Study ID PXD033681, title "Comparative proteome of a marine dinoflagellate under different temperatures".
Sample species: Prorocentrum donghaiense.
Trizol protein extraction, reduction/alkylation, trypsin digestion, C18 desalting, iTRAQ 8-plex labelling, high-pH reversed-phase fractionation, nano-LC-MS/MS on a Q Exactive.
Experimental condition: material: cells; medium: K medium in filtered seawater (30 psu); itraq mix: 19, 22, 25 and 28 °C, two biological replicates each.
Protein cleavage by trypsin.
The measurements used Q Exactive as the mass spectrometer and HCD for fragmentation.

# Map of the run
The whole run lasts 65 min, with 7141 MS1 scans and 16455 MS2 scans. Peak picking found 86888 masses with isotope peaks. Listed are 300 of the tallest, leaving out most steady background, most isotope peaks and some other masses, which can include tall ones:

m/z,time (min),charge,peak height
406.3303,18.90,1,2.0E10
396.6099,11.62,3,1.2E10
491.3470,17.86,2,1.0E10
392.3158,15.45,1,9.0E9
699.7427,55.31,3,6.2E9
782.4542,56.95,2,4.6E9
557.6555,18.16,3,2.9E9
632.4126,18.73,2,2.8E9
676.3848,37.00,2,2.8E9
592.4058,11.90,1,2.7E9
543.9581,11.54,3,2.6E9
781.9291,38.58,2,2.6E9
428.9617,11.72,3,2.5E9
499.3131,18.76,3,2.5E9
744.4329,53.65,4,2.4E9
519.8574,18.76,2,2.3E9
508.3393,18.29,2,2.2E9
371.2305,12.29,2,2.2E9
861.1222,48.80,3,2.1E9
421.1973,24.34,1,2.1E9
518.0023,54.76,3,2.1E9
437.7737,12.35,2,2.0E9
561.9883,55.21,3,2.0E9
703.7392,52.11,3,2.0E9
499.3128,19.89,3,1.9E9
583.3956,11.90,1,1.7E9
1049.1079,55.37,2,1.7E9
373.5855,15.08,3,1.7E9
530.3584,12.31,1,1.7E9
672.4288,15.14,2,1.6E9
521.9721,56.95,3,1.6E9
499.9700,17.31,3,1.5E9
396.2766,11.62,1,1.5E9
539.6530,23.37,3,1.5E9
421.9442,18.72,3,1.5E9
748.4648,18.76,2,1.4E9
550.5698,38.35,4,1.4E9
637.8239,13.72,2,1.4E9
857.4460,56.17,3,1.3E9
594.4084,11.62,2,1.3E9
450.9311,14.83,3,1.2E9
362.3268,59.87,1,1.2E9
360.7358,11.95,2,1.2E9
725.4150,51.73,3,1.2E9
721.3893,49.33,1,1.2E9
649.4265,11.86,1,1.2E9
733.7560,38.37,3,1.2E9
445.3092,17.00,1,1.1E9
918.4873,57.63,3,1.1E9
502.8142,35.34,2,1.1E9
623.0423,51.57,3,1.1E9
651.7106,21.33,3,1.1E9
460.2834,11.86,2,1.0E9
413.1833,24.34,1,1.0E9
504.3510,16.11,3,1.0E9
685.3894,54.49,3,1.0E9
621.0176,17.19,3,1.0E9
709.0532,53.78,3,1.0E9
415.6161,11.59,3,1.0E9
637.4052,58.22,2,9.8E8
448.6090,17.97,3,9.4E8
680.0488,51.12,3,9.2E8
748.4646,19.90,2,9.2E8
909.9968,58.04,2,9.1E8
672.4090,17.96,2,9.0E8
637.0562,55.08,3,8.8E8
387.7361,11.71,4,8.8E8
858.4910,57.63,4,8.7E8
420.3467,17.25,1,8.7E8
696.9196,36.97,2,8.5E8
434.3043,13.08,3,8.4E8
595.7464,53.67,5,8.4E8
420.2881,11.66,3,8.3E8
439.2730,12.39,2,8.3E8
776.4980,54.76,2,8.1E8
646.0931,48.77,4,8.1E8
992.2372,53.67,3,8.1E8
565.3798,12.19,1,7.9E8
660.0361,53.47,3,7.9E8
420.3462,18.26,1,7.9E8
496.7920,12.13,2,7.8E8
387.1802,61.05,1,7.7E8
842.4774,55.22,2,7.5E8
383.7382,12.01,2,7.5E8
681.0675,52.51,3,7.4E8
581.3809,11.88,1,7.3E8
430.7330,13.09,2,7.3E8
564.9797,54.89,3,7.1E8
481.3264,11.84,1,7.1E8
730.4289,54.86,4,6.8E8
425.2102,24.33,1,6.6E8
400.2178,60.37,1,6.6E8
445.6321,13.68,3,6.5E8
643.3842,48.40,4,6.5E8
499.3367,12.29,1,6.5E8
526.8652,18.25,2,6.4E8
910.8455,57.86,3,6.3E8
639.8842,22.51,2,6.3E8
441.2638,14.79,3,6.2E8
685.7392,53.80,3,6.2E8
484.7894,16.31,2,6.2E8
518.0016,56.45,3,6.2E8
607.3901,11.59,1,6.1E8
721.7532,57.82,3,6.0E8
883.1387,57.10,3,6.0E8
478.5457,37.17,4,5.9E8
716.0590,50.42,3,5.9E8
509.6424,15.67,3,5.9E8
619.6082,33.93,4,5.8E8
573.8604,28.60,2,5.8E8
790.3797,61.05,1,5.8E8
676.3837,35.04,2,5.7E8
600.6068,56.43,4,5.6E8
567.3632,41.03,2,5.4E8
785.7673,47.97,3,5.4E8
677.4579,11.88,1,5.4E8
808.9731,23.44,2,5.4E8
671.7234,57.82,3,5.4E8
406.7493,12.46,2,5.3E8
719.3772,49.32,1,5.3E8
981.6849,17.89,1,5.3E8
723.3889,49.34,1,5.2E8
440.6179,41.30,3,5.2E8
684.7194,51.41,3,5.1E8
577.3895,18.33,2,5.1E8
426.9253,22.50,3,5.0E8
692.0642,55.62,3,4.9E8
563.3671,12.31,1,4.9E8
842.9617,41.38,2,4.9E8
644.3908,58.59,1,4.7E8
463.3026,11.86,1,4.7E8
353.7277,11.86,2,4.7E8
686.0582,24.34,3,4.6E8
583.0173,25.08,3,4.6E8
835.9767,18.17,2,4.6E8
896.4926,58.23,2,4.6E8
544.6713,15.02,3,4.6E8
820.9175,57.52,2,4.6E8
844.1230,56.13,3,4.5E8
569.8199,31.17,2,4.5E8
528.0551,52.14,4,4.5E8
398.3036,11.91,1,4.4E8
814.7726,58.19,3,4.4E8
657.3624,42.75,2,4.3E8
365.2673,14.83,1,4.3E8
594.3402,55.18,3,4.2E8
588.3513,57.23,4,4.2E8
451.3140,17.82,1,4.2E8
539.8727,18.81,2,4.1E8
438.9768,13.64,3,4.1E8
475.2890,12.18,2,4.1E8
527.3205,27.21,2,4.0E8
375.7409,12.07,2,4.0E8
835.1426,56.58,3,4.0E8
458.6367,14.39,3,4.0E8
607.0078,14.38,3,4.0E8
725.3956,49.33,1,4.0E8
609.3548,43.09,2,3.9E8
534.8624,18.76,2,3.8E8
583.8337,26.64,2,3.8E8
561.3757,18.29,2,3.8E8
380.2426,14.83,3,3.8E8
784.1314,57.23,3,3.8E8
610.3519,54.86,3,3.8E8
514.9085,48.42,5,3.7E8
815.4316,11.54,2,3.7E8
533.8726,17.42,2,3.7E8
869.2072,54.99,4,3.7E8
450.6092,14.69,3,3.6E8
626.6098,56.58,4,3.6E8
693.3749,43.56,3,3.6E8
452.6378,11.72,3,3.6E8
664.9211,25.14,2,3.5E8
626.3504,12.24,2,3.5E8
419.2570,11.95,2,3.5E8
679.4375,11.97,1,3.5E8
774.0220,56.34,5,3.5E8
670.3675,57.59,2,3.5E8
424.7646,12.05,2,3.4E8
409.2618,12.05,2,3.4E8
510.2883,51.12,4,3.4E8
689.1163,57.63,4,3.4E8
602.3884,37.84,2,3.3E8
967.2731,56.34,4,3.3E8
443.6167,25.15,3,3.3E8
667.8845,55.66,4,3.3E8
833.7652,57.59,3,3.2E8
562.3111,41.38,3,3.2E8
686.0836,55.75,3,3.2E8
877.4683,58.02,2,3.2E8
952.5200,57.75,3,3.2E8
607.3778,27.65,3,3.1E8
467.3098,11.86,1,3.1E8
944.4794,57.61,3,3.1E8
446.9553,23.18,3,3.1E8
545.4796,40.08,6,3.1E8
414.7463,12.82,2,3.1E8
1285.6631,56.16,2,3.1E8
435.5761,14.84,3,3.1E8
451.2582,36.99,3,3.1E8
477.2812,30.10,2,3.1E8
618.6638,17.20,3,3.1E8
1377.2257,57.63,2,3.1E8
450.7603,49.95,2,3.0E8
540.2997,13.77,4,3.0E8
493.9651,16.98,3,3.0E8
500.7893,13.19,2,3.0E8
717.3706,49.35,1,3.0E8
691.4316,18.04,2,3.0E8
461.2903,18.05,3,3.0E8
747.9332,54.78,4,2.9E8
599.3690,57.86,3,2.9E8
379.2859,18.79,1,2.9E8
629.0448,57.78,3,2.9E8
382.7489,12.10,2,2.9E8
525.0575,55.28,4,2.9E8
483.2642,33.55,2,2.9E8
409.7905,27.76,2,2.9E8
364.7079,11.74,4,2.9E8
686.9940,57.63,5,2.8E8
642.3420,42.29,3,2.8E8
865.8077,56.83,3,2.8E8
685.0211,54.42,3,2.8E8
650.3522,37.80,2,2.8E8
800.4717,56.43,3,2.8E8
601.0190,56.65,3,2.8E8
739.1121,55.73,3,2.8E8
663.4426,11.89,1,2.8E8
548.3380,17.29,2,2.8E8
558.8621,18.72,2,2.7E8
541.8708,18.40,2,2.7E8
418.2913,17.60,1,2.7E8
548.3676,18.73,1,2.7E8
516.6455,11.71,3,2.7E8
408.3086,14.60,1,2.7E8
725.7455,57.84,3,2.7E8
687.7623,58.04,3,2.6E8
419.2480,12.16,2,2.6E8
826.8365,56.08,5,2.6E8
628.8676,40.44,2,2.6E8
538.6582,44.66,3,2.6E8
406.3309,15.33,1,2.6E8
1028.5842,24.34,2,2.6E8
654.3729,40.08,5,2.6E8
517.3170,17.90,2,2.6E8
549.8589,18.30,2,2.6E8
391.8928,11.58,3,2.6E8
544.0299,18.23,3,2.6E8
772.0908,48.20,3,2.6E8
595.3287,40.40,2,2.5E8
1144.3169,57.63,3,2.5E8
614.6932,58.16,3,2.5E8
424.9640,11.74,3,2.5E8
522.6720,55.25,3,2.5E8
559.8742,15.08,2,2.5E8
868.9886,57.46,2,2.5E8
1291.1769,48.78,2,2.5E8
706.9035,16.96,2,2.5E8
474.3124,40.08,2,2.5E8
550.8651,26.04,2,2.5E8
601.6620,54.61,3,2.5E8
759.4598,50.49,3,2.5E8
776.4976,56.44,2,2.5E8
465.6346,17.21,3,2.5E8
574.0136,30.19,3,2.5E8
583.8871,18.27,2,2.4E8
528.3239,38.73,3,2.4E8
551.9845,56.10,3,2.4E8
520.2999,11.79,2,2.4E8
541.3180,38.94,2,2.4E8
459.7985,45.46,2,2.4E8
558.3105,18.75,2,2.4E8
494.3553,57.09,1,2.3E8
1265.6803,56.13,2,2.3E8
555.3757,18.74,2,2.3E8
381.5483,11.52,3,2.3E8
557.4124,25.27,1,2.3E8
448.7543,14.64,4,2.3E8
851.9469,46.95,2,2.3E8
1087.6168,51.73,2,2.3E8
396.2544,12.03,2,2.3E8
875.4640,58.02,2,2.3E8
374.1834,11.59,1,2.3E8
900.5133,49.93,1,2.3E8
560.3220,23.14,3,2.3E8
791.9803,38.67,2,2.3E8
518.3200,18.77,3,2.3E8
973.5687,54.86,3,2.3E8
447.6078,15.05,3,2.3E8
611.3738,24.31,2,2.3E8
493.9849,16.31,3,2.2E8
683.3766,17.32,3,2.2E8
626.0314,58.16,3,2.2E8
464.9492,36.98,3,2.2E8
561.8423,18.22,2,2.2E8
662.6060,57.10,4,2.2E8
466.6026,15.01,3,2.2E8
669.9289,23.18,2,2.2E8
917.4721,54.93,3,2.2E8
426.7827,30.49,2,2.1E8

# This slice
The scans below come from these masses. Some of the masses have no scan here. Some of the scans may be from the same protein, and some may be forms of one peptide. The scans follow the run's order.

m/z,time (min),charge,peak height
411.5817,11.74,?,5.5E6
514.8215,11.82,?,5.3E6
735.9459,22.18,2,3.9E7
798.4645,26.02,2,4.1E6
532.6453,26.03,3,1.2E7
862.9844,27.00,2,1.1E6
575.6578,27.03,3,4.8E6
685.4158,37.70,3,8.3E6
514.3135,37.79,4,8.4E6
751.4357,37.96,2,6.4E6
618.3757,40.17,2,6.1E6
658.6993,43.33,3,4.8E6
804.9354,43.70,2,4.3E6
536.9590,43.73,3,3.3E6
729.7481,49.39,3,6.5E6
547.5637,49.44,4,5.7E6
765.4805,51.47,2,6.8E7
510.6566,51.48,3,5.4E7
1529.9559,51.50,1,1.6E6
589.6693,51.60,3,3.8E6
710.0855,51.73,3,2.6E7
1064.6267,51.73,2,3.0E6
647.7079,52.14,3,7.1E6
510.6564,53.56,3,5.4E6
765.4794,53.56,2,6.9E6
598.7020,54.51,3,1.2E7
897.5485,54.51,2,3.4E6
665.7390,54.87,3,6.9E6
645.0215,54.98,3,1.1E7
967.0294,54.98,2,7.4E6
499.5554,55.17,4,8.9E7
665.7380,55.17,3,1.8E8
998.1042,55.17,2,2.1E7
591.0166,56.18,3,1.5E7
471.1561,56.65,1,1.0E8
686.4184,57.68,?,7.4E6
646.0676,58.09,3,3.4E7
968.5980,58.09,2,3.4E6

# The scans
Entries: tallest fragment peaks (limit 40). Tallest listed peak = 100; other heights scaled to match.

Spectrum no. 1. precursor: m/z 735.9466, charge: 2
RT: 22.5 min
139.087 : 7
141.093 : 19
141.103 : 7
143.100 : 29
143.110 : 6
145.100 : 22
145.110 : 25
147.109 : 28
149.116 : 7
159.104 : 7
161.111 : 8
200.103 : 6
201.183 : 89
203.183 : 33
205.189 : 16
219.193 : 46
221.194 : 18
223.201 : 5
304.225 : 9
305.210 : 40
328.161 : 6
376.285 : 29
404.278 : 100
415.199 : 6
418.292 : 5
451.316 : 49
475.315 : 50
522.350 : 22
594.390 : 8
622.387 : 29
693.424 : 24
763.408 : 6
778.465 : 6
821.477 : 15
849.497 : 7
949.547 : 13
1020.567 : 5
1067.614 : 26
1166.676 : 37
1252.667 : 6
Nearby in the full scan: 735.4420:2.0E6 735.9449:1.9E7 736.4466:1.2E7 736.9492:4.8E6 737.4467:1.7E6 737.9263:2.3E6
Fragment matches: 451.316 (y1 +K[iTRAQ8plex]) | 778.465 (y4 +QAQ) | 849.497 (y5 +A) | 1067.614 (y7 +AF) | 404.278 (b1 +[iTRAQ8plex]-V) | 475.315 (b2 +A) | 622.387 (b3 +F) | 693.424 (b4 +A) | 821.477 (b5 +Q) | 1020.567 (b7 +AQ) | 376.285 (a1) | 594.390 (a3) | 328.161 (QAQ internal) | 305.210 (whole tag)
Interpretation: [iTRAQ8plex]-VAFAQAQK[iTRAQ8plex] (confidence 35%); or [iTRAQ8plex]-AVFAQAQK[iTRAQ8plex] (confidence 25%)
The peaks leave doubt about the order of one residue pair.

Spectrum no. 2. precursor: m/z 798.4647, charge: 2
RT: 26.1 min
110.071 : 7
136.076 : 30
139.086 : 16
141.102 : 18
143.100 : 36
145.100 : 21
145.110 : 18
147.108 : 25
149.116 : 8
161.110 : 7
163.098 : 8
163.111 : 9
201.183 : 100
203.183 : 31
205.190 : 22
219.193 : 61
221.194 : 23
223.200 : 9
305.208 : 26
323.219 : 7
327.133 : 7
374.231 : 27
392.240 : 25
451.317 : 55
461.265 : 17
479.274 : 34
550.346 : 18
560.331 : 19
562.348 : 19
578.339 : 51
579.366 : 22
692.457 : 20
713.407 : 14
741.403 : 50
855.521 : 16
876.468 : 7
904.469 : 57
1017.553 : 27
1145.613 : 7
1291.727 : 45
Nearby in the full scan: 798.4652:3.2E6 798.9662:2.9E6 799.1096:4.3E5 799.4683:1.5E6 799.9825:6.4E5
Fragment matches: 451.317 (y1 +K[iTRAQ8plex]) | 579.366 (y2 +Q) | 692.457 (y3 +I) | 855.521 (y4 +Y) | 392.240 (b1 +[iTRAQ8plex]-S) | 479.274 (b2 +S) | 578.339 (b3 +V) | 741.403 (b4 +Y) | 904.469 (b5 +Y) | 1017.553 (b6 +I) | 1145.613 (b7 +Q) | 562.348 (y2-NH3) | 461.265 (b2-H2O) | 560.331 (b3-H2O) | 550.346 (a3) | 713.407 (a4) | 876.468 (a5) | 327.133 (YY internal) | 136.076 (imm(Y)) | 305.208 (whole tag)
Interpretation: [iTRAQ8plex]-SSVYYIQK[iTRAQ8plex] (confidence 99%)
Source protein: CSD domain-containing protein (PCOR1329_LOCUS70766, A0ABN9WUR9, Prorocentrum cordatum)

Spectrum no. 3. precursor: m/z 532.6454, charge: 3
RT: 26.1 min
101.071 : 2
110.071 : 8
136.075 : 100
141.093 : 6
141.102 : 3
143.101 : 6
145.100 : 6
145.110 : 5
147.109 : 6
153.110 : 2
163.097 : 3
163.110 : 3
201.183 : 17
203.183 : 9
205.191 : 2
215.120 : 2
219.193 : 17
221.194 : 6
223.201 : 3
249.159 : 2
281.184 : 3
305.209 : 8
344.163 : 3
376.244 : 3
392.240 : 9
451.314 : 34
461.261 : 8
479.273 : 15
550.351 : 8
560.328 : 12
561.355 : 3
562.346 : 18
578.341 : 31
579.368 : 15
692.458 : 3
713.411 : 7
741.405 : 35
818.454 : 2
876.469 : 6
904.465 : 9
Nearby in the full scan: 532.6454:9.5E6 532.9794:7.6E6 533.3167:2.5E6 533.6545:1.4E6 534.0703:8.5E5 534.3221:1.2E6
The same neutral mass as scan 2, at another charge and at about the same time. The peaks in common include that scan's b1, b2, b3, b4, b5, y1, y2 and y3.
Fragment matches: 451.314 (y1 +K[iTRAQ8plex]) | 579.368 (y2 +Q) | 692.458 (y3 +I) | 392.240 (b1 +[iTRAQ8plex]-S) | 479.273 (b2 +S) | 578.341 (b3 +V) | 741.405 (b4 +Y) | 904.465 (b5 +Y) | 562.346 (y2-NH3) | 461.261 (b2-H2O) | 560.328 (b3-H2O) | 550.351 (a3) | 713.411 (a4) | 876.469 (a5) | 101.071 (imm(Q)) | 136.075 (imm(Y)) | 305.209 (whole tag)
Interpretation: [iTRAQ8plex]-SSVYYIQK[iTRAQ8plex] (confidence 99%)
Source protein: CSD domain-containing protein (PCOR1329_LOCUS70766, A0ABN9WUR9, Prorocentrum cordatum)

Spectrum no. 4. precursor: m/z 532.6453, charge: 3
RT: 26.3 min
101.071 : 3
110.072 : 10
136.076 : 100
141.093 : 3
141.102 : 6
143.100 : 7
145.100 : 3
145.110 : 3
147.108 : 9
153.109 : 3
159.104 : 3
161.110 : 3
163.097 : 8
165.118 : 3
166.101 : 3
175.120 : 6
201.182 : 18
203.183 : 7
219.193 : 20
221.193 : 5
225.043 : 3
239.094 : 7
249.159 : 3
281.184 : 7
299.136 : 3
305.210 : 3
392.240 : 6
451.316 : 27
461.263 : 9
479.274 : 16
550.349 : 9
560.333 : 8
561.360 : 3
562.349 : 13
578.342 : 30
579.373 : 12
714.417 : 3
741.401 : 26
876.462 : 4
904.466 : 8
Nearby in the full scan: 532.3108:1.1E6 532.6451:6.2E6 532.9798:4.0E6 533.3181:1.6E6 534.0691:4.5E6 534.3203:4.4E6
Same precursor as scan 3 and at about the same time. Shared peaks include scan 3's b1, b2, b3, b4, b5, y1 and y2.
Fragment matches: 451.316 (y1 +K[iTRAQ8plex]) | 579.373 (y2 +Q) | 392.240 (b1 +[iTRAQ8plex]-S) | 479.274 (b2 +S) | 578.342 (b3 +V) | 741.401 (b4 +Y) | 904.466 (b5 +Y) | 561.360 (y2-H2O) | 562.349 (y2-NH3) | 461.263 (b2-H2O) | 560.333 (b3-H2O) | 550.349 (a3) | 101.071 (imm(Q)) | 136.076 (imm(Y)) | 305.210 (whole tag)
Interpretation: [iTRAQ8plex]-SSVYYIQK[iTRAQ8plex] (confidence 99%)
Source protein: CSD domain-containing protein (PCOR1329_LOCUS70766, A0ABN9WUR9, Prorocentrum cordatum)

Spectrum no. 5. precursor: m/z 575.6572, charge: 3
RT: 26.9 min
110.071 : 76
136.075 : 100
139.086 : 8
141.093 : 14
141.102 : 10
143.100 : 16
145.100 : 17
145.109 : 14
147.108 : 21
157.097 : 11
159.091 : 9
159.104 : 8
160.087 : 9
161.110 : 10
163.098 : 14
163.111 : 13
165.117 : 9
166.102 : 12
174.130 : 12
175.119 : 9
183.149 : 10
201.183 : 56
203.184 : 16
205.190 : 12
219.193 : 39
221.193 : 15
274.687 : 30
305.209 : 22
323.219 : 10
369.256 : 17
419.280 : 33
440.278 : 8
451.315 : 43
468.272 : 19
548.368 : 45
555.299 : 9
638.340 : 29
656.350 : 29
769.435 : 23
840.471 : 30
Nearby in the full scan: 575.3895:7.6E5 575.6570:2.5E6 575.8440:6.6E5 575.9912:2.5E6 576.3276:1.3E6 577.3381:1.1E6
Fragment matches: 451.315 (y1 +K[iTRAQ8plex]) | 548.368 (y2 +P) | 274.687 (y2++) | 468.272 (b1 +[iTRAQ8plex]-Y) | 555.299 (b2 +S) | 656.350 (b3 +T) | 769.435 (b4 +L) | 840.471 (b5 +A) | 638.340 (b3-H2O) | 440.278 (a1) | 136.075 (imm(Y)) | 305.209 (whole tag)
Interpretation: [iTRAQ8plex]-YSTLAYSSPK[iTRAQ8plex] (confidence 90%)
Source protein: Beta-galactosidase (PCOR1329_LOCUS21615, A0ABN9RL72, Prorocentrum cordatum)

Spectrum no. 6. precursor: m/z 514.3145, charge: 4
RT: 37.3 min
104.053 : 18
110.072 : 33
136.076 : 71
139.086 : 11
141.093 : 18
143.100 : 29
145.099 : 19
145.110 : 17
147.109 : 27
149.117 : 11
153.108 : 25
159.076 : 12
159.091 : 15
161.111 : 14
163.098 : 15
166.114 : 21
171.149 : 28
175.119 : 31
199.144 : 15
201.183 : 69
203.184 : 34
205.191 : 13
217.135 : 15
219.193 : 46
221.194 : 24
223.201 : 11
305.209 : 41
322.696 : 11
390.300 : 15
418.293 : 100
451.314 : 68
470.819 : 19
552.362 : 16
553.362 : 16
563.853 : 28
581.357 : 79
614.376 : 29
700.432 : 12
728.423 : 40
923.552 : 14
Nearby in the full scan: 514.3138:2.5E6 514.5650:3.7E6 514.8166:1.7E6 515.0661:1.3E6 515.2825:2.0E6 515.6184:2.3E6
Fragment matches: 451.314 (y1 +K[iTRAQ8plex]) | 470.819 (y3++ +GK[iTRAQ8plex]) | 563.853 (y5++ +GE) | 614.376 (y6++ +T) | 418.293 (b1 +[iTRAQ8plex]-I) | 581.357 (b2 +Y) | 728.423 (b3 +F) | 390.300 (a1) | 553.362 (a2) | 700.432 (a3) | 159.076 (TG internal) | 136.076 (imm(Y)) | 305.209 (whole tag)
Interpretation: [iTRAQ8plex]-IYFVTGEGK[iTRAQ8plex]K[iTRAQ8plex] (confidence 99%)
Source protein: Uncharacterized protein (PCOR1329_LOCUS24655, A0ABN9RXR6, Prorocentrum cordatum)

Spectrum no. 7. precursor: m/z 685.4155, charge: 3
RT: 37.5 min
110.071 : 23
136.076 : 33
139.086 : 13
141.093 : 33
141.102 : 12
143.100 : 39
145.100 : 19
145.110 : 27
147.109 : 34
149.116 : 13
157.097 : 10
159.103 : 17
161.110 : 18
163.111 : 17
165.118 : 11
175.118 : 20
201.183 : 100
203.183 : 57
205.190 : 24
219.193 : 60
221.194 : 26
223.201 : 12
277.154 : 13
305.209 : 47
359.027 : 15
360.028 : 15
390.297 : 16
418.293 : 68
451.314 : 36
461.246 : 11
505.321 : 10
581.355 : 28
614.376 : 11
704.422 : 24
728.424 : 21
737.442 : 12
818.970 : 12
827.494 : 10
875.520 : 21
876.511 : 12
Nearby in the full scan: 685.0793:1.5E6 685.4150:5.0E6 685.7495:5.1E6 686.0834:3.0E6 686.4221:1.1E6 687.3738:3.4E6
The same neutral mass as scan 6, in a different charge state and at about the same time. Shared peaks include scan 6's b1, b2, b3, y1 and y6++.
Fragment matches: 451.314 (y1 +K[iTRAQ8plex]) | 614.376 (y6++) | 737.442 (y8++ +FV) | 818.970 (y9++ +Y) | 418.293 (b1 +[iTRAQ8plex]-I) | 581.355 (b2 +Y) | 728.424 (b3 +F) | 827.494 (b4 +V) | 390.297 (a1) | 136.076 (imm(Y)) | 305.209 (whole tag)
Interpretation: [iTRAQ8plex]-IYFVTGEGK[iTRAQ8plex]K[iTRAQ8plex] (confidence 98%)
Source protein: Uncharacterized protein (PCOR1329_LOCUS24655, A0ABN9RXR6, Prorocentrum cordatum)

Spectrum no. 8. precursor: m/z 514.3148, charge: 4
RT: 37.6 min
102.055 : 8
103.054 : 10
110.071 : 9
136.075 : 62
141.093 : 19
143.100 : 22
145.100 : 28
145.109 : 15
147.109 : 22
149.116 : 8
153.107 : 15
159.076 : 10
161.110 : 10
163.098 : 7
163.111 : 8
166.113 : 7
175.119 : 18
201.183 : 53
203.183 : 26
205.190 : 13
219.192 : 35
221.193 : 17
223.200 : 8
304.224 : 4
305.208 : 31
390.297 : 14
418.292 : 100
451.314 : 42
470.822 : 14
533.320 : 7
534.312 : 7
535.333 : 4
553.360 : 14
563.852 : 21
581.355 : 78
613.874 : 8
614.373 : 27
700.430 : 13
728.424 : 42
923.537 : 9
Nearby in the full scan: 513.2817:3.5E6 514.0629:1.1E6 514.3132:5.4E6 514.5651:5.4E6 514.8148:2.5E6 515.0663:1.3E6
The same precursor as scan 6 and at about the same time. Recurring here: that scan's b1, b2, b3, y1, y3++, y5++ and y6++.
Fragment matches: 451.314 (y1 +K[iTRAQ8plex]) | 470.822 (y3++ +GK[iTRAQ8plex]) | 535.333 (y4++ +E) | 563.852 (y5++ +G) | 614.373 (y6++ +T) | 418.292 (b1 +[iTRAQ8plex]-I) | 581.355 (b2 +Y) | 728.424 (b3 +F) | 390.297 (a1) | 553.360 (a2) | 700.430 (a3) | 159.076 (TG internal) | 102.055 (imm(E)) | 136.075 (imm(Y)) | 305.208 (whole tag)
Interpretation: [iTRAQ8plex]-IYFVTGEGK[iTRAQ8plex]K[iTRAQ8plex] (confidence 99%)
Source protein: Uncharacterized protein (PCOR1329_LOCUS24655, A0ABN9RXR6, Prorocentrum cordatum)

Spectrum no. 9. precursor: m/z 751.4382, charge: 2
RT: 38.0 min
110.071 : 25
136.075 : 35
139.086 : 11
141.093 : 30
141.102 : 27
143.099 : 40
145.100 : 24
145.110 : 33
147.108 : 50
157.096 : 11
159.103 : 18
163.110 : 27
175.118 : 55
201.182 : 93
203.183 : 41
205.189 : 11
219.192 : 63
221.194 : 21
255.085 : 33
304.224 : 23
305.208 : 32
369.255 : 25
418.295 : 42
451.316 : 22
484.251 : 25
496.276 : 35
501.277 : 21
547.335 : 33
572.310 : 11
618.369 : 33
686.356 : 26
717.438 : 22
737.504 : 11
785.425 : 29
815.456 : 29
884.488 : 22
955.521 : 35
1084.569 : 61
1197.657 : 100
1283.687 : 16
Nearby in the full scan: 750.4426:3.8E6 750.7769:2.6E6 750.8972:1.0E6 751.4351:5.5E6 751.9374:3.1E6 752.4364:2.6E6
Fragment matches: 175.118 (y1 +R) | 501.277 (y5) | 572.310 (y6 +A) | 686.356 (y7 +N) | 785.425 (y8 +V) | 884.488 (y9 +V) | 955.521 (y10 +A) | 1084.569 (y11 +E) | 418.295 (b1 +[iTRAQ8plex]-L) | 547.335 (b2 +E) | 618.369 (b3 +A) | 717.438 (b4 +V) | 484.251 (y5-NH3) | 305.208 (whole tag)
Interpretation: [iTRAQ8plex]-LEAVVNAPASAR (confidence 90%)
Source protein: Nucleoporin Nup54 alpha-helical domain-containing protein (PCOR1329_LOCUS52675, A0ABN9UZG8, Prorocentrum cordatum)

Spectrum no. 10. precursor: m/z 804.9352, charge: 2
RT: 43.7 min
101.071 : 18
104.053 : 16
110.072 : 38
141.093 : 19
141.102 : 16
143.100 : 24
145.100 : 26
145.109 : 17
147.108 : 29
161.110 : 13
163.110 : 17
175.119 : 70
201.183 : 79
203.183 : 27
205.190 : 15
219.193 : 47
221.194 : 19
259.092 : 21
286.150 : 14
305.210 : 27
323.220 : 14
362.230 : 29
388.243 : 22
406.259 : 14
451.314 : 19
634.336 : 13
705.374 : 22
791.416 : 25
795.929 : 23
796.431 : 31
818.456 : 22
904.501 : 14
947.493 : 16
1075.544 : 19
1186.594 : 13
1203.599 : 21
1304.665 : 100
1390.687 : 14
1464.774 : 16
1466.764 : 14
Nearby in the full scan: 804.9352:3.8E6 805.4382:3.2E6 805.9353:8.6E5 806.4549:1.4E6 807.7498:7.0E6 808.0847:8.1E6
Fragment matches: 175.119 (y1 +R) | 634.336 (y5) | 705.374 (y6 +A) | 818.456 (y7 +L) | 947.493 (y8 +E) | 1075.544 (y9 +Q) | 1203.599 (y10 +Q) | 406.259 (b1 +[iTRAQ8plex]-T) | 791.416 (b4 +QQE) | 904.501 (b5 +L) | 286.150 (y2-NH3) | 1186.594 (y10-NH3) | 795.929 (precursor-H2O++) | 796.431 (precursor-NH3++) | 101.071 (imm(Q)) | 104.053 (imm(M)) | 305.210 (whole tag)
Interpretation: [iTRAQ8plex]-TQQELASMLQR (confidence 99%)
Source protein: Uncharacterized protein (PCOR1329_LOCUS73719, A0ABN9X5U9, Prorocentrum cordatum)

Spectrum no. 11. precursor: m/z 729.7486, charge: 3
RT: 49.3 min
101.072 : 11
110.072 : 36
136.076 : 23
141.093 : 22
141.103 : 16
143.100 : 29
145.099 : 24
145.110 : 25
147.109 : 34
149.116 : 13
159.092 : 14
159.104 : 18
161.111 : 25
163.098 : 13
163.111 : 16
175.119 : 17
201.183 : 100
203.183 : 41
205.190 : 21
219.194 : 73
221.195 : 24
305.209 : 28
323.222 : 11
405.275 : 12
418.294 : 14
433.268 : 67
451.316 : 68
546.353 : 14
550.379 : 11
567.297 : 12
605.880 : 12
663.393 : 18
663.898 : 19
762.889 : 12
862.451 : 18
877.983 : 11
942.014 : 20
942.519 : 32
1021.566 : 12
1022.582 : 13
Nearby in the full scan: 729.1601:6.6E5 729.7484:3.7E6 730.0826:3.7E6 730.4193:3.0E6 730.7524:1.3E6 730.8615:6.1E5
Fragment matches: 451.316 (y1 +K[iTRAQ8plex]) | 550.379 (y2 +V) | 605.880 (y7++) | 663.393 (y8++ +D) | 877.983 (y12++) | 433.268 (b1 +[iTRAQ8plex]-Q) | 546.353 (b2 +I) | 862.451 (b5 +NSD) | 567.297 (b7++ +DR) | 762.889 (b10++ +FPF) | 405.275 (a1) | 101.072 (imm(Q)) | 305.209 (whole tag) | 663.898 (y8++ 13C)
Interpretation: [iTRAQ8plex]-QINSDDRFPFLVK[iTRAQ8plex] (confidence 99%)
Source protein: CSD domain-containing protein (PCOR1329_LOCUS69189, A0ABN9WNZ9, Prorocentrum cordatum)

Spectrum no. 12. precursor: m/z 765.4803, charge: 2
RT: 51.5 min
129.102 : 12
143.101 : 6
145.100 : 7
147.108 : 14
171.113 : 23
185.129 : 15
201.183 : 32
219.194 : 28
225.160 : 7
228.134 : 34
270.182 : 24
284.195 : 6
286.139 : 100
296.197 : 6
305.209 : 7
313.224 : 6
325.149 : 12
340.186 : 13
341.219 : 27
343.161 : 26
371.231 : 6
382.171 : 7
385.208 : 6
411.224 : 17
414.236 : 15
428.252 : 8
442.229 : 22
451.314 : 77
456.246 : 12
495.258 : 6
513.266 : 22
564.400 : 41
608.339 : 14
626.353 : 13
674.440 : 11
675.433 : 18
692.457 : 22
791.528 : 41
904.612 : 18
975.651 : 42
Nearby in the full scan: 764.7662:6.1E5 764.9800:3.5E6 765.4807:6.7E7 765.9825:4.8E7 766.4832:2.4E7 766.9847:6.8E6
Fragment matches: 451.314 (y1 +K[iTRAQ8plex]) | 564.400 (y2 +I) | 692.457 (y3 +Q) | 791.528 (y4 +V) | 904.612 (y5 +I) | 975.651 (y6 +A) | 171.113 (b2 +IG) | 286.139 (b3 +D) | 456.246 (b5 +LG) | 626.353 (b7 +VA) | 675.433 (y3-NH3) | 608.339 (b7-H2O) | 428.252 (a5) | 185.129 (AI internal) | 228.134 (VQ internal) | 270.182 (LGV internal) | 284.195 (VAI internal) | 341.219 (IVQ internal) | 343.161 (GDLG internal) | 385.208 (DLGV internal)
Interpretation: IGDLGVAIVQIK[iTRAQ8plex] (confidence 98%)
Source protein: Uncharacterized protein (PCOR1329_LOCUS33872, A0ABN9SYR4, Prorocentrum cordatum)

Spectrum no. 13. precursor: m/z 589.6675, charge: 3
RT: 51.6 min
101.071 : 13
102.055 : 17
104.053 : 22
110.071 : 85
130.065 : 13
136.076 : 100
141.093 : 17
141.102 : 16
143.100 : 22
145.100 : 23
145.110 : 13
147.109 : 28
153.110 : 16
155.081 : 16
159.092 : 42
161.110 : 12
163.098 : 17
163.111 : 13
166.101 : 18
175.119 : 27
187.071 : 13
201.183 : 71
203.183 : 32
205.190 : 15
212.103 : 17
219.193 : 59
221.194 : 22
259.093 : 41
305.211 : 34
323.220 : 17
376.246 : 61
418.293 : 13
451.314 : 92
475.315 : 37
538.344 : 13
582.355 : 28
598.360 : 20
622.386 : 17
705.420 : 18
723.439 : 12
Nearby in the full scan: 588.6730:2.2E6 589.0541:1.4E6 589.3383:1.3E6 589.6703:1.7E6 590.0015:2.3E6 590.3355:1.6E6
Fragment matches: 451.314 (y1 +K[iTRAQ8plex]) | 582.355 (y2 +M) | 376.246 (b1 +[iTRAQ8plex]-A) | 475.315 (b2 +V) | 622.386 (b3 +F) | 723.439 (b4 +T) | 705.420 (b4-H2O) | 102.055 (imm(E)) | 104.053 (imm(M)) | 136.076 (imm(Y)) | 305.211 (whole tag)
Interpretation: [iTRAQ8plex]-AVFTYGELMK[iTRAQ8plex] (confidence 99%)
Source protein: Uncharacterized protein (PCOR1329_LOCUS33872, A0ABN9SYR4, Prorocentrum cordatum)

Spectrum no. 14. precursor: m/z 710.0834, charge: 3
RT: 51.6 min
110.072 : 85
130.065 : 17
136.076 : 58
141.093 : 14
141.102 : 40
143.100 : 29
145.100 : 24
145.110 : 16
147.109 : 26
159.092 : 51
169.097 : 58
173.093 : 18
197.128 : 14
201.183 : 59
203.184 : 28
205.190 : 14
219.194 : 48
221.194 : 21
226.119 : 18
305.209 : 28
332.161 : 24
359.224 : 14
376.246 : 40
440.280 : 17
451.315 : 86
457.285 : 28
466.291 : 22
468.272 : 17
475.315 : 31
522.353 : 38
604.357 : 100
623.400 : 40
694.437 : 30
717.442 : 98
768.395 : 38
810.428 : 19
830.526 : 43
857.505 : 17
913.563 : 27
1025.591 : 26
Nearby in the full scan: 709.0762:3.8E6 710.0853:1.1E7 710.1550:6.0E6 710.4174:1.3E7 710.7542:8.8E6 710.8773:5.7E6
Fragment matches: 451.315 (y1 +K[iTRAQ8plex]) | 522.353 (y2 +A) | 623.400 (y3 +T) | 694.437 (y4 +A) | 857.505 (y5 +Y) | 1025.591 (y7 +PA) | 376.246 (b1 +[iTRAQ8plex]-A) | 475.315 (b2 +V) | 604.357 (b3 +E) | 717.442 (b4 +L) | 830.526 (b5 +I) | 913.563 (b6-H2O) | 141.102 (PA-CO internal) | 169.097 (PA internal) | 173.093 (TA internal) | 332.161 (PAY internal) | 136.076 (imm(Y)) | 305.209 (whole tag)
Interpretation: [iTRAQ8plex]-AVELITATPAYATAK[iTRAQ8plex] (confidence 99%)
Source protein: Uncharacterized protein (PCOR1329_LOCUS48630, A0ABN9UJZ3, Prorocentrum cordatum)

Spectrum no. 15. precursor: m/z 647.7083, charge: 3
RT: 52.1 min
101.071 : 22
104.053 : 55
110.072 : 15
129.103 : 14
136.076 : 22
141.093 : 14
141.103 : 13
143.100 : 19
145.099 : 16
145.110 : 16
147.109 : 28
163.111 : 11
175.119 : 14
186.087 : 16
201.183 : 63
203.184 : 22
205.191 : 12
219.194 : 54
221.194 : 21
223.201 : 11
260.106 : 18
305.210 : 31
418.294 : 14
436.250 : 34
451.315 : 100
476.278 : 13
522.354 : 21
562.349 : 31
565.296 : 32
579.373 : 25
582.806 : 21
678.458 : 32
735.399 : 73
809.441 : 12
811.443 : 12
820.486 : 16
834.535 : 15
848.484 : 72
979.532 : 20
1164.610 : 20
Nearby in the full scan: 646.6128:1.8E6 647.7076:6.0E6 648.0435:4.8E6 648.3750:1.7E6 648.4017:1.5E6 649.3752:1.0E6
Fragment matches: 451.315 (y1 +K[iTRAQ8plex]) | 579.373 (y2 +Q) | 678.458 (y3 +V) | 834.535 (y5 +GV) | 436.250 (b1 +[iTRAQ8plex]-M) | 565.296 (b2 +E) | 735.399 (b4 +LG) | 848.484 (b5 +L) | 979.532 (b6 +M) | 1164.610 (b8 +QG) | 562.349 (y2-NH3) | 820.486 (a5) | 186.087 (QG internal) | 260.106 (MQ internal) | 101.071 (imm(Q)) | 104.053 (imm(M)) | 305.210 (whole tag)
Interpretation: [iTRAQ8plex]-MELGLMQGVVQK[iTRAQ8plex] (confidence 99%)
Source protein: Uncharacterized protein (PCOR1329_LOCUS20773, A0ABN9RL67, Prorocentrum cordatum)

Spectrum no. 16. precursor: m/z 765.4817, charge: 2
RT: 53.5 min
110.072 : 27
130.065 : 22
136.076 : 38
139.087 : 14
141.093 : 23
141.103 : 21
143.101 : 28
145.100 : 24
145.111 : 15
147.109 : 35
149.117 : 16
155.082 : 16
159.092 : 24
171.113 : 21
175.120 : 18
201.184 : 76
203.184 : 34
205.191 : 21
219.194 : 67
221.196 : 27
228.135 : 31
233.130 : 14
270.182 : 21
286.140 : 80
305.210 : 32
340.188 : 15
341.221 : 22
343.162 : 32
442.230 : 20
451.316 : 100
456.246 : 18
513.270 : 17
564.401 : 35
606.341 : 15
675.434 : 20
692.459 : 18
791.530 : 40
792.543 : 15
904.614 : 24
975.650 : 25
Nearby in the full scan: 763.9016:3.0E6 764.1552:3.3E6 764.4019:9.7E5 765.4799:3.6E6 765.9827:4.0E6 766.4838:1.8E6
The same precursor as scan 12, but 2 min later. Shared peaks include scan 12's b3, b5, y1, y2, y3, y4, y5 and y6.
Fragment matches: 451.316 (y1 +K[iTRAQ8plex]) | 564.401 (y2 +I) | 692.459 (y3 +Q) | 791.530 (y4 +V) | 904.614 (y5 +I) | 975.650 (y6 +A) | 171.113 (b2 +IG) | 286.140 (b3 +D) | 456.246 (b5 +LG) | 675.434 (y3-NH3) | 228.135 (GVA internal) | 270.182 (LGV internal) | 341.221 (IVQ internal) | 343.162 (GDLG internal)
Interpretation: IGDLGVAIVQIK[iTRAQ8plex] (confidence 99%)
Source protein: Uncharacterized protein (PCOR1329_LOCUS33872, A0ABN9SYR4, Prorocentrum cordatum)

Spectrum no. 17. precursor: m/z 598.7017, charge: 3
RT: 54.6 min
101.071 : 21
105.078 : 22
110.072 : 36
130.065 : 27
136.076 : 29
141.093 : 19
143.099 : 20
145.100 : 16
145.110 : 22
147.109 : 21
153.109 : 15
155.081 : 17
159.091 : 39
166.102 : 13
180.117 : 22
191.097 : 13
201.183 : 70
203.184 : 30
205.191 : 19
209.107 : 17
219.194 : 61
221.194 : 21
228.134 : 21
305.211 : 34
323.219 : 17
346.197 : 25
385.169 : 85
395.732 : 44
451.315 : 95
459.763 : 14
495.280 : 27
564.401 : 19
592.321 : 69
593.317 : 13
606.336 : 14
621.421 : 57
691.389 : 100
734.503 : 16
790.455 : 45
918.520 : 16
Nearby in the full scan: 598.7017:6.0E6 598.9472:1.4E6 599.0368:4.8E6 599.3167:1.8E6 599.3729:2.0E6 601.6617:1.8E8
Fragment matches: 451.315 (y1 +K[iTRAQ8plex]) | 564.401 (y2 +L) | 621.421 (y3 +G) | 734.503 (y4 +L) | 592.321 (b3 +[iTRAQ8plex]-SAE) | 691.389 (b4 +V) | 790.455 (b5 +V) | 918.520 (b6 +Q) | 101.071 (imm(Q)) | 305.211 (whole tag)
Interpretation: [iTRAQ8plex]-SAEVVQAALGLK[iTRAQ8plex] (confidence 99%)
Source protein: HEAT repeat-containing protein 1 (PCOR1329_LOCUS39104, A0ABN9THF1, Prorocentrum cordatum)

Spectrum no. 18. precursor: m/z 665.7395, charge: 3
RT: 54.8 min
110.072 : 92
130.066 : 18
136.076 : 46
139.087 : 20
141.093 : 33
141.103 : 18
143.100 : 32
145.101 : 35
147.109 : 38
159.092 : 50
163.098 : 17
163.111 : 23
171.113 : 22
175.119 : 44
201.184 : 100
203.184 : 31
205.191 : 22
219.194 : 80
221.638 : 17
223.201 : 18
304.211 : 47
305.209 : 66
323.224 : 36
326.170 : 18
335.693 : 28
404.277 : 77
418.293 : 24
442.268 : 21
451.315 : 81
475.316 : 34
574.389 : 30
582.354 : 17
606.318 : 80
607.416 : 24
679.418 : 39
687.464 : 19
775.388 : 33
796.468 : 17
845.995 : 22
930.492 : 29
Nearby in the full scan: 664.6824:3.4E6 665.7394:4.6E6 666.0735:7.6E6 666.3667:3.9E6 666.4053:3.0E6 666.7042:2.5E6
Fragment matches: 175.119 (y1 +R) | 607.416 (y2 +K[iTRAQ8plex]) | 304.211 (y2++) | 796.468 (y12++) | 404.277 (b1 +[iTRAQ8plex]-V) | 475.316 (b2 +A) | 574.389 (b3 +V) | 687.464 (b4 +L) | 305.209 (whole tag)
Interpretation: [iTRAQ8plex]-VAVLVGTITDDK[iTRAQ8plex]R (confidence 99%)
Source protein: Large ribosomal subunit protein uL15/eL18 domain-containing protein (PCOR1329_LOCUS56348, A0ABN9VDK4, Prorocentrum cordatum)

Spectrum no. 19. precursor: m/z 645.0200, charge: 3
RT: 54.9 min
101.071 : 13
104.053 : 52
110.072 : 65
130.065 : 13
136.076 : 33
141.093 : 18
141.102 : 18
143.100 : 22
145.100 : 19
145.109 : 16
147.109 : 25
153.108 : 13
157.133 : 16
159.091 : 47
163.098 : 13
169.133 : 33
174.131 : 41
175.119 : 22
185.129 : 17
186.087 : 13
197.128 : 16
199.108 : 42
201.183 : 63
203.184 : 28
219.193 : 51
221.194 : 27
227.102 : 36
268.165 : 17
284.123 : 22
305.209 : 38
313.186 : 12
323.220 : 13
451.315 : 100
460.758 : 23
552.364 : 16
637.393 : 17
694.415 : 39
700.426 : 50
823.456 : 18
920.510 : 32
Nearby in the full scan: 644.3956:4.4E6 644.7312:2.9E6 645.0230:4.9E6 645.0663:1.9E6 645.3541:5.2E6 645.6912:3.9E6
Fragment matches: 451.315 (y1 +K[iTRAQ8plex]) | 637.393 (y2 +W) | 694.415 (y3 +G) | 823.456 (y4 +E) | 920.510 (y5 +P) | 460.758 (y5++) | 284.123 (PEG internal) | 313.186 (AGAI internal) | 104.053 (imm(M)) | 159.091 (imm(W)) | 305.209 (whole tag)
Interpretation: ASLNAGAIAIMPEGWK[iTRAQ8plex] (confidence 90%)
Source protein: Cytochrome f large domain-containing protein (PCOR1329_LOCUS56077, A0ABN9VA25, Prorocentrum cordatum)

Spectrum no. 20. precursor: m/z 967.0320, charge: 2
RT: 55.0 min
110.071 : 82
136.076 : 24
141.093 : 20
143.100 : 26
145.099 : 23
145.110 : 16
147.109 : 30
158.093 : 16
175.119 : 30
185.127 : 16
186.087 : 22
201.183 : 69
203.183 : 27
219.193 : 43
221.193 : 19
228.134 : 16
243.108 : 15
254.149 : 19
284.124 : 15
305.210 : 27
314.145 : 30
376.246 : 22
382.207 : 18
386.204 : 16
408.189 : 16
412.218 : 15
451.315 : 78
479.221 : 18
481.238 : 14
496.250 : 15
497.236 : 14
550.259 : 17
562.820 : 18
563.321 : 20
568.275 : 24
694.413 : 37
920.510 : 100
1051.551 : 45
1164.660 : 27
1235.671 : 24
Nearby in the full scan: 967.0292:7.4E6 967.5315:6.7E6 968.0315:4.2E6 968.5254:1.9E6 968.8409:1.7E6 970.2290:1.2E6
Same neutral mass as scan 19, in a different charge state and at about the same time. Recurring here: scan 19's y1, y3 and y5.
Fragment matches: 451.315 (y1 +K[iTRAQ8plex]) | 694.413 (y3 +GW) | 920.510 (y5 +PE) | 1051.551 (y6 +M) | 1164.660 (y7 +I) | 1235.671 (y8 +A) | 386.204 (b4) | 254.149 (b3-H2O) | 496.250 (b6-H2O) | 497.236 (b6-NH3) | 568.275 (b7-NH3) | 243.108 (NAG internal) | 284.124 (PEG internal) | 314.145 (NAGA internal) | 305.210 (whole tag)
Interpretation: ASLNAGAIAIMPEGWK[iTRAQ8plex] (confidence 90%)
Source protein: Cytochrome f large domain-containing protein (PCOR1329_LOCUS56077, A0ABN9VA25, Prorocentrum cordatum)

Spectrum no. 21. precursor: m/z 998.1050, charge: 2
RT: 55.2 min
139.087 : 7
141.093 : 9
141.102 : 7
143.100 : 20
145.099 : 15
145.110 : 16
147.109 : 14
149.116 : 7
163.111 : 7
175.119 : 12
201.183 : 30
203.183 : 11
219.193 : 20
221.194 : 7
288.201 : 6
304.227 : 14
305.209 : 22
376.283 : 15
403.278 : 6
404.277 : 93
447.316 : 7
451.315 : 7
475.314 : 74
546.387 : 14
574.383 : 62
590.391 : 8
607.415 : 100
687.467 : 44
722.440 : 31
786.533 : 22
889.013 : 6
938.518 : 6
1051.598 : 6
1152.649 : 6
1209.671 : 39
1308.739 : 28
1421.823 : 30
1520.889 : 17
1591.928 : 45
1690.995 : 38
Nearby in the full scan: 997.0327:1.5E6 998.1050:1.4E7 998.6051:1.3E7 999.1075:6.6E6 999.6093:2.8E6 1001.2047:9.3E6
The same neutral mass as scan 18, at another charge and at about the same time. The peaks in common include that scan's b1, b2, b3, b4, y1 and y2.
Fragment matches: 175.119 (y1 +R) | 607.415 (y2 +K[iTRAQ8plex]) | 722.440 (y3 +D) | 938.518 (y5 +TD) | 1051.598 (y6 +I) | 1152.649 (y7 +T) | 1209.671 (y8 +G) | 1308.739 (y9 +V) | 1421.823 (y10 +L) | 1520.889 (y11 +V) | 1591.928 (y12 +A) | 404.277 (b1 +[iTRAQ8plex]-V) | 475.314 (b2 +A) | 574.383 (b3 +V) | 687.467 (b4 +L) | 786.533 (b5 +V) | 590.391 (y2-NH3) | 376.283 (a1) | 447.316 (a2) | 546.387 (a3) | 305.209 (whole tag)
Interpretation: [iTRAQ8plex]-VAVLVGTITDDK[iTRAQ8plex]R (confidence 99%)
Source protein: Large ribosomal subunit protein uL15/eL18 domain-containing protein (PCOR1329_LOCUS56348, A0ABN9VDK4, Prorocentrum cordatum)

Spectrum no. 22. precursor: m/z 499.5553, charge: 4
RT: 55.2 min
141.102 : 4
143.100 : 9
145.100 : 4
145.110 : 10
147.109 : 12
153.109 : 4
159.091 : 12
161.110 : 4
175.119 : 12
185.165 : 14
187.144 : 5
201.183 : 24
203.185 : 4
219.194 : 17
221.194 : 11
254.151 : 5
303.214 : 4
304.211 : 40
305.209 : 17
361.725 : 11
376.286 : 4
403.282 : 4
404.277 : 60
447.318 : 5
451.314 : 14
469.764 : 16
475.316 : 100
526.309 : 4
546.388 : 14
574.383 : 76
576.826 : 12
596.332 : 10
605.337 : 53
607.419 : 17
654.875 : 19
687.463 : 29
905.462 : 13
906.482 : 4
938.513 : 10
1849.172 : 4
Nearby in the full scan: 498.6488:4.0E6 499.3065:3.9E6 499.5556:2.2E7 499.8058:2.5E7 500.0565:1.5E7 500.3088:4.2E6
The same neutral mass as scan 21, at another charge and at about the same time. The peaks in common include scan 21's b1, b2, b3, b4, y1, y2 and y5.
Fragment matches: 175.119 (y1 +R) | 607.419 (y2 +K[iTRAQ8plex]) | 304.211 (y2++) | 361.725 (y3++ +D) | 938.513 (y5 +TD) | 469.764 (y5++) | 526.309 (y6++ +I) | 576.826 (y7++ +T) | 605.337 (y8++ +G) | 654.875 (y9++ +V) | 404.277 (b1 +[iTRAQ8plex]-V) | 475.316 (b2 +A) | 574.383 (b3 +V) | 687.463 (b4 +L) | 596.332 (y8-H2O++) | 376.286 (a1) | 447.318 (a2) | 546.388 (a3) | 305.209 (whole tag)
Interpretation: [iTRAQ8plex]-VAVLVGTITDDK[iTRAQ8plex]R (confidence 99%)
Source protein: Large ribosomal subunit protein uL15/eL18 domain-containing protein (PCOR1329_LOCUS56348, A0ABN9VDK4, Prorocentrum cordatum)

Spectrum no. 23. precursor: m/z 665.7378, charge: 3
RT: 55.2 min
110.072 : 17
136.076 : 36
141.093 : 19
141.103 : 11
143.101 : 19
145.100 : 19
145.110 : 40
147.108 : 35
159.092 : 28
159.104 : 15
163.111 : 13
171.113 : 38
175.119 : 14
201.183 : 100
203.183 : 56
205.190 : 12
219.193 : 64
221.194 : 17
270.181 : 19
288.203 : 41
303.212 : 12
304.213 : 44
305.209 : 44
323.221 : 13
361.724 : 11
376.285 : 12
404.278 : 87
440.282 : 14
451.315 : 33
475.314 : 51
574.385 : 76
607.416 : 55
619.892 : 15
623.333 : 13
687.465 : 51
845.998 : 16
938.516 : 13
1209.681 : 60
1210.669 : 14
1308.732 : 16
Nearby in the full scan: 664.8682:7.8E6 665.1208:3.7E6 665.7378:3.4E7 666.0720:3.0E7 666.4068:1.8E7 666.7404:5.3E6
Same neutral mass as scan 22, at another charge and at about the same time. Shared peaks include scan 22's b2, b3, b4, y1, y2, y2++, y3++ and y5.
Fragment matches: 175.119 (y1 +R) | 607.416 (y2 +K[iTRAQ8plex]) | 304.213 (y2++) | 361.724 (y3++ +D) | 938.516 (y5 +TD) | 1209.681 (y8 +GTI) | 1308.732 (y9 +V) | 404.278 (b1 +[iTRAQ8plex]-V) | 475.314 (b2 +A) | 574.385 (b3 +V) | 687.465 (b4 +L) | 376.285 (a1) | 270.181 (LVG internal) | 305.209 (whole tag)
Interpretation: [iTRAQ8plex]-VAVLVGTITDDK[iTRAQ8plex]R (confidence 99%)
Source protein: Large ribosomal subunit protein uL15/eL18 domain-containing protein (PCOR1329_LOCUS56348, A0ABN9VDK4, Prorocentrum cordatum)

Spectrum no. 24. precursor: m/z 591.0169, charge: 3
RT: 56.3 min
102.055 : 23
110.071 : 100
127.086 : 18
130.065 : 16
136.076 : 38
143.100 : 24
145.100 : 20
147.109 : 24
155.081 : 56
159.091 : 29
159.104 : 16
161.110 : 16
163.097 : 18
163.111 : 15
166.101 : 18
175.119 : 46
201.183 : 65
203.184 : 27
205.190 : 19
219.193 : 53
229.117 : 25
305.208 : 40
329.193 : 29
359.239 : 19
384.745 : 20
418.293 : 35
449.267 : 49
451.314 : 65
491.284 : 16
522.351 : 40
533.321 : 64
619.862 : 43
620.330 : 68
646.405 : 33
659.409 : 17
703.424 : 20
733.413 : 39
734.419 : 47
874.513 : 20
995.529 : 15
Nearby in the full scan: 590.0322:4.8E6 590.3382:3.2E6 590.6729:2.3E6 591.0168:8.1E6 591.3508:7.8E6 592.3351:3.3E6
Fragment matches: 175.119 (y1 +R) | 329.193 (y3 +PG) | 384.745 (y7++) | 449.267 (y8++ +E) | 619.862 (y11++ +LID) | 418.293 (b1 +[iTRAQ8plex]-I) | 533.321 (b2 +D) | 646.405 (b3 +L) | 874.513 (b5 +ID) | 995.529 (y9-NH3) | 102.055 (imm(E))
Interpretation: [iTRAQ8plex]-IDLIDEAVLRPGR (confidence 99%)
Source protein: Vesicle-fusing ATPase (PCOR1329_LOCUS10397, A0ABN9QDN9, Prorocentrum cordatum)

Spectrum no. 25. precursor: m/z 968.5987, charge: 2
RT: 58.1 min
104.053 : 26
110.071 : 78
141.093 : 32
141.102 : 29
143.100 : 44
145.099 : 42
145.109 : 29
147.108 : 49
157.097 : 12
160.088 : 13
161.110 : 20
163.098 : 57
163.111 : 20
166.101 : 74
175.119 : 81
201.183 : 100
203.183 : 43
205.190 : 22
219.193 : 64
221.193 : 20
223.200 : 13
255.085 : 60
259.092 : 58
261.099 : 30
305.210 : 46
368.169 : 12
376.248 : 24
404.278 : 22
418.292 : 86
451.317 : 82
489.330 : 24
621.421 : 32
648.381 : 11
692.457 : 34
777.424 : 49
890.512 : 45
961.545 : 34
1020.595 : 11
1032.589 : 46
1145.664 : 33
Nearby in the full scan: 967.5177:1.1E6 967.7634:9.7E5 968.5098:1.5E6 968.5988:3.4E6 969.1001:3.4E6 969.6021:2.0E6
Fragment matches: 451.317 (y1 +K[iTRAQ8plex]) | 621.421 (y3 +GI) | 692.457 (y4 +A) | 418.292 (b1 +[iTRAQ8plex]-L) | 648.381 (b3 +TE) | 777.424 (b4 +E) | 890.512 (b5 +I) | 961.545 (b6 +A) | 1032.589 (b7 +A) | 1145.664 (b8 +L) | 305.210 (whole tag)
Interpretation: [iTRAQ8plex]-LTEEIAALVAGIK[iTRAQ8plex] (confidence 99%)
Source protein: a variant or close relative of Uncharacterized protein (PCOR1329_LOCUS33872, A0ABN9SYR4, Prorocentrum cordatum)

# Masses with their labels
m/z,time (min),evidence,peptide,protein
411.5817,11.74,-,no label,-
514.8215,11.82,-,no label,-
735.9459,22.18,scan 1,[iTRAQ8plex]-VAFAQAQK[iTRAQ8plex] (only a guess),-
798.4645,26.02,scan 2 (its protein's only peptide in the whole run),[iTRAQ8plex]-SSVYYIQK[iTRAQ8plex],CSD domain-containing protein (A0ABN9WUR9) (rests on one peptide)
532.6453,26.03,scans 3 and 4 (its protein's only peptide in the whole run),[iTRAQ8plex]-SSVYYIQK[iTRAQ8plex],CSD domain-containing protein (A0ABN9WUR9) (rests on one peptide)
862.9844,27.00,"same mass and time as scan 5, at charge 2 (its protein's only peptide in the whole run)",[iTRAQ8plex]-YSTLAYSSPK[iTRAQ8plex],Beta-galactosidase (A0ABN9RL72) (rests on one peptide)
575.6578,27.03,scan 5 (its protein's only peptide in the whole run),[iTRAQ8plex]-YSTLAYSSPK[iTRAQ8plex],Beta-galactosidase (A0ABN9RL72) (rests on one peptide)
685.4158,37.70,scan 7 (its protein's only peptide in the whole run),[iTRAQ8plex]-IYFVTGEGK[iTRAQ8plex]K[iTRAQ8plex],Uncharacterized protein (A0ABN9RXR6) (rests on one peptide)
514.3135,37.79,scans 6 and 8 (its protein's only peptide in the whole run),[iTRAQ8plex]-IYFVTGEGK[iTRAQ8plex]K[iTRAQ8plex],Uncharacterized protein (A0ABN9RXR6) (rests on one peptide)
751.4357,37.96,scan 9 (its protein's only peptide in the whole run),[iTRAQ8plex]-LEAVVNAPASAR,Nucleoporin Nup54 alpha-helical domain-containing protein (A0ABN9UZG8) (rests on one peptide)
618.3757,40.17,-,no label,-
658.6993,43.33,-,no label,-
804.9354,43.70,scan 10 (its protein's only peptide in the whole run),[iTRAQ8plex]-TQQELASMLQR,Uncharacterized protein (A0ABN9X5U9) (rests on one peptide)
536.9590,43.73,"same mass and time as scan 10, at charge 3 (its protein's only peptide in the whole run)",[iTRAQ8plex]-TQQELASMLQR,Uncharacterized protein (A0ABN9X5U9) (rests on one peptide)
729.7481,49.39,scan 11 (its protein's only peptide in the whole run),[iTRAQ8plex]-QINSDDRFPFLVK[iTRAQ8plex],CSD domain-containing protein (A0ABN9WNZ9) (rests on one peptide)
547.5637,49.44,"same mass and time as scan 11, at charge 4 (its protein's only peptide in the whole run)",[iTRAQ8plex]-QINSDDRFPFLVK[iTRAQ8plex],CSD domain-containing protein (A0ABN9WNZ9) (rests on one peptide)
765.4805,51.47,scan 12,IGDLGVAIVQIK[iTRAQ8plex],Uncharacterized protein (A0ABN9SYR4)
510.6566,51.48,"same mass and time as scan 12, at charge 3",IGDLGVAIVQIK[iTRAQ8plex],Uncharacterized protein (A0ABN9SYR4)
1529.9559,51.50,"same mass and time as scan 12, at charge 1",IGDLGVAIVQIK[iTRAQ8plex],Uncharacterized protein (A0ABN9SYR4)
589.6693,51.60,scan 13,[iTRAQ8plex]-AVFTYGELMK[iTRAQ8plex],Uncharacterized protein (A0ABN9SYR4)
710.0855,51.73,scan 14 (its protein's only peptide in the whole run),[iTRAQ8plex]-AVELITATPAYATAK[iTRAQ8plex],Uncharacterized protein (A0ABN9UJZ3) (rests on one peptide)
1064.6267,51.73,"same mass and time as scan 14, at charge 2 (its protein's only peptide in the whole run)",[iTRAQ8plex]-AVELITATPAYATAK[iTRAQ8plex],Uncharacterized protein (A0ABN9UJZ3) (rests on one peptide)
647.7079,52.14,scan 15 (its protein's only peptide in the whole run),[iTRAQ8plex]-MELGLMQGVVQK[iTRAQ8plex],Uncharacterized protein (A0ABN9RL67) (rests on one peptide)
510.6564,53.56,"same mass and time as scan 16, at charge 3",IGDLGVAIVQIK[iTRAQ8plex],Uncharacterized protein (A0ABN9SYR4)
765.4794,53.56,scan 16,IGDLGVAIVQIK[iTRAQ8plex],Uncharacterized protein (A0ABN9SYR4)
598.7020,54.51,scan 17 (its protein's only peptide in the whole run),[iTRAQ8plex]-SAEVVQAALGLK[iTRAQ8plex],HEAT repeat-containing protein 1 (A0ABN9THF1) (rests on one peptide)
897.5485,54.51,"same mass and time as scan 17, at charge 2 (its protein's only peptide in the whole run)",[iTRAQ8plex]-SAEVVQAALGLK[iTRAQ8plex],HEAT repeat-containing protein 1 (A0ABN9THF1) (rests on one peptide)
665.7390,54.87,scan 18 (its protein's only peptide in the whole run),[iTRAQ8plex]-VAVLVGTITDDK[iTRAQ8plex]R,Large ribosomal subunit protein uL15/eL18 domain-containing protein (A0ABN9VDK4) (rests on one peptide)
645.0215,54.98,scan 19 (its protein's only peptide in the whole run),ASLNAGAIAIMPEGWK[iTRAQ8plex],Cytochrome f large domain-containing protein (A0ABN9VA25) (rests on one peptide)
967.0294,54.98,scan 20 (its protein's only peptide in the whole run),ASLNAGAIAIMPEGWK[iTRAQ8plex],Cytochrome f large domain-containing protein (A0ABN9VA25) (rests on one peptide)
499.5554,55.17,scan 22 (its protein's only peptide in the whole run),[iTRAQ8plex]-VAVLVGTITDDK[iTRAQ8plex]R,Large ribosomal subunit protein uL15/eL18 domain-containing protein (A0ABN9VDK4) (rests on one peptide)
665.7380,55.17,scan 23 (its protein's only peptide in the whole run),[iTRAQ8plex]-VAVLVGTITDDK[iTRAQ8plex]R,Large ribosomal subunit protein uL15/eL18 domain-containing protein (A0ABN9VDK4) (rests on one peptide)
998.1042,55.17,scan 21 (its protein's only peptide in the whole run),[iTRAQ8plex]-VAVLVGTITDDK[iTRAQ8plex]R,Large ribosomal subunit protein uL15/eL18 domain-containing protein (A0ABN9VDK4) (rests on one peptide)
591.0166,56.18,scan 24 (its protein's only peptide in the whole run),[iTRAQ8plex]-IDLIDEAVLRPGR,Vesicle-fusing ATPase (A0ABN9QDN9) (rests on one peptide)
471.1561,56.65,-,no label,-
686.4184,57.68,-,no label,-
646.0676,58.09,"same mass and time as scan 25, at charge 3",[iTRAQ8plex]-LTEEIAALVAGIK[iTRAQ8plex],a variant or close relative of Uncharacterized protein (A0ABN9SYR4)
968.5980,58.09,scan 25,[iTRAQ8plex]-LTEEIAALVAGIK[iTRAQ8plex],a variant or close relative of Uncharacterized protein (A0ABN9SYR4)

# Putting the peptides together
- Scans 12, 13, 16 and 25: 3 peptides of Uncharacterized protein (PCOR1329_LOCUS33872, A0ABN9SYR4, Prorocentrum cordatum) or of its close relatives.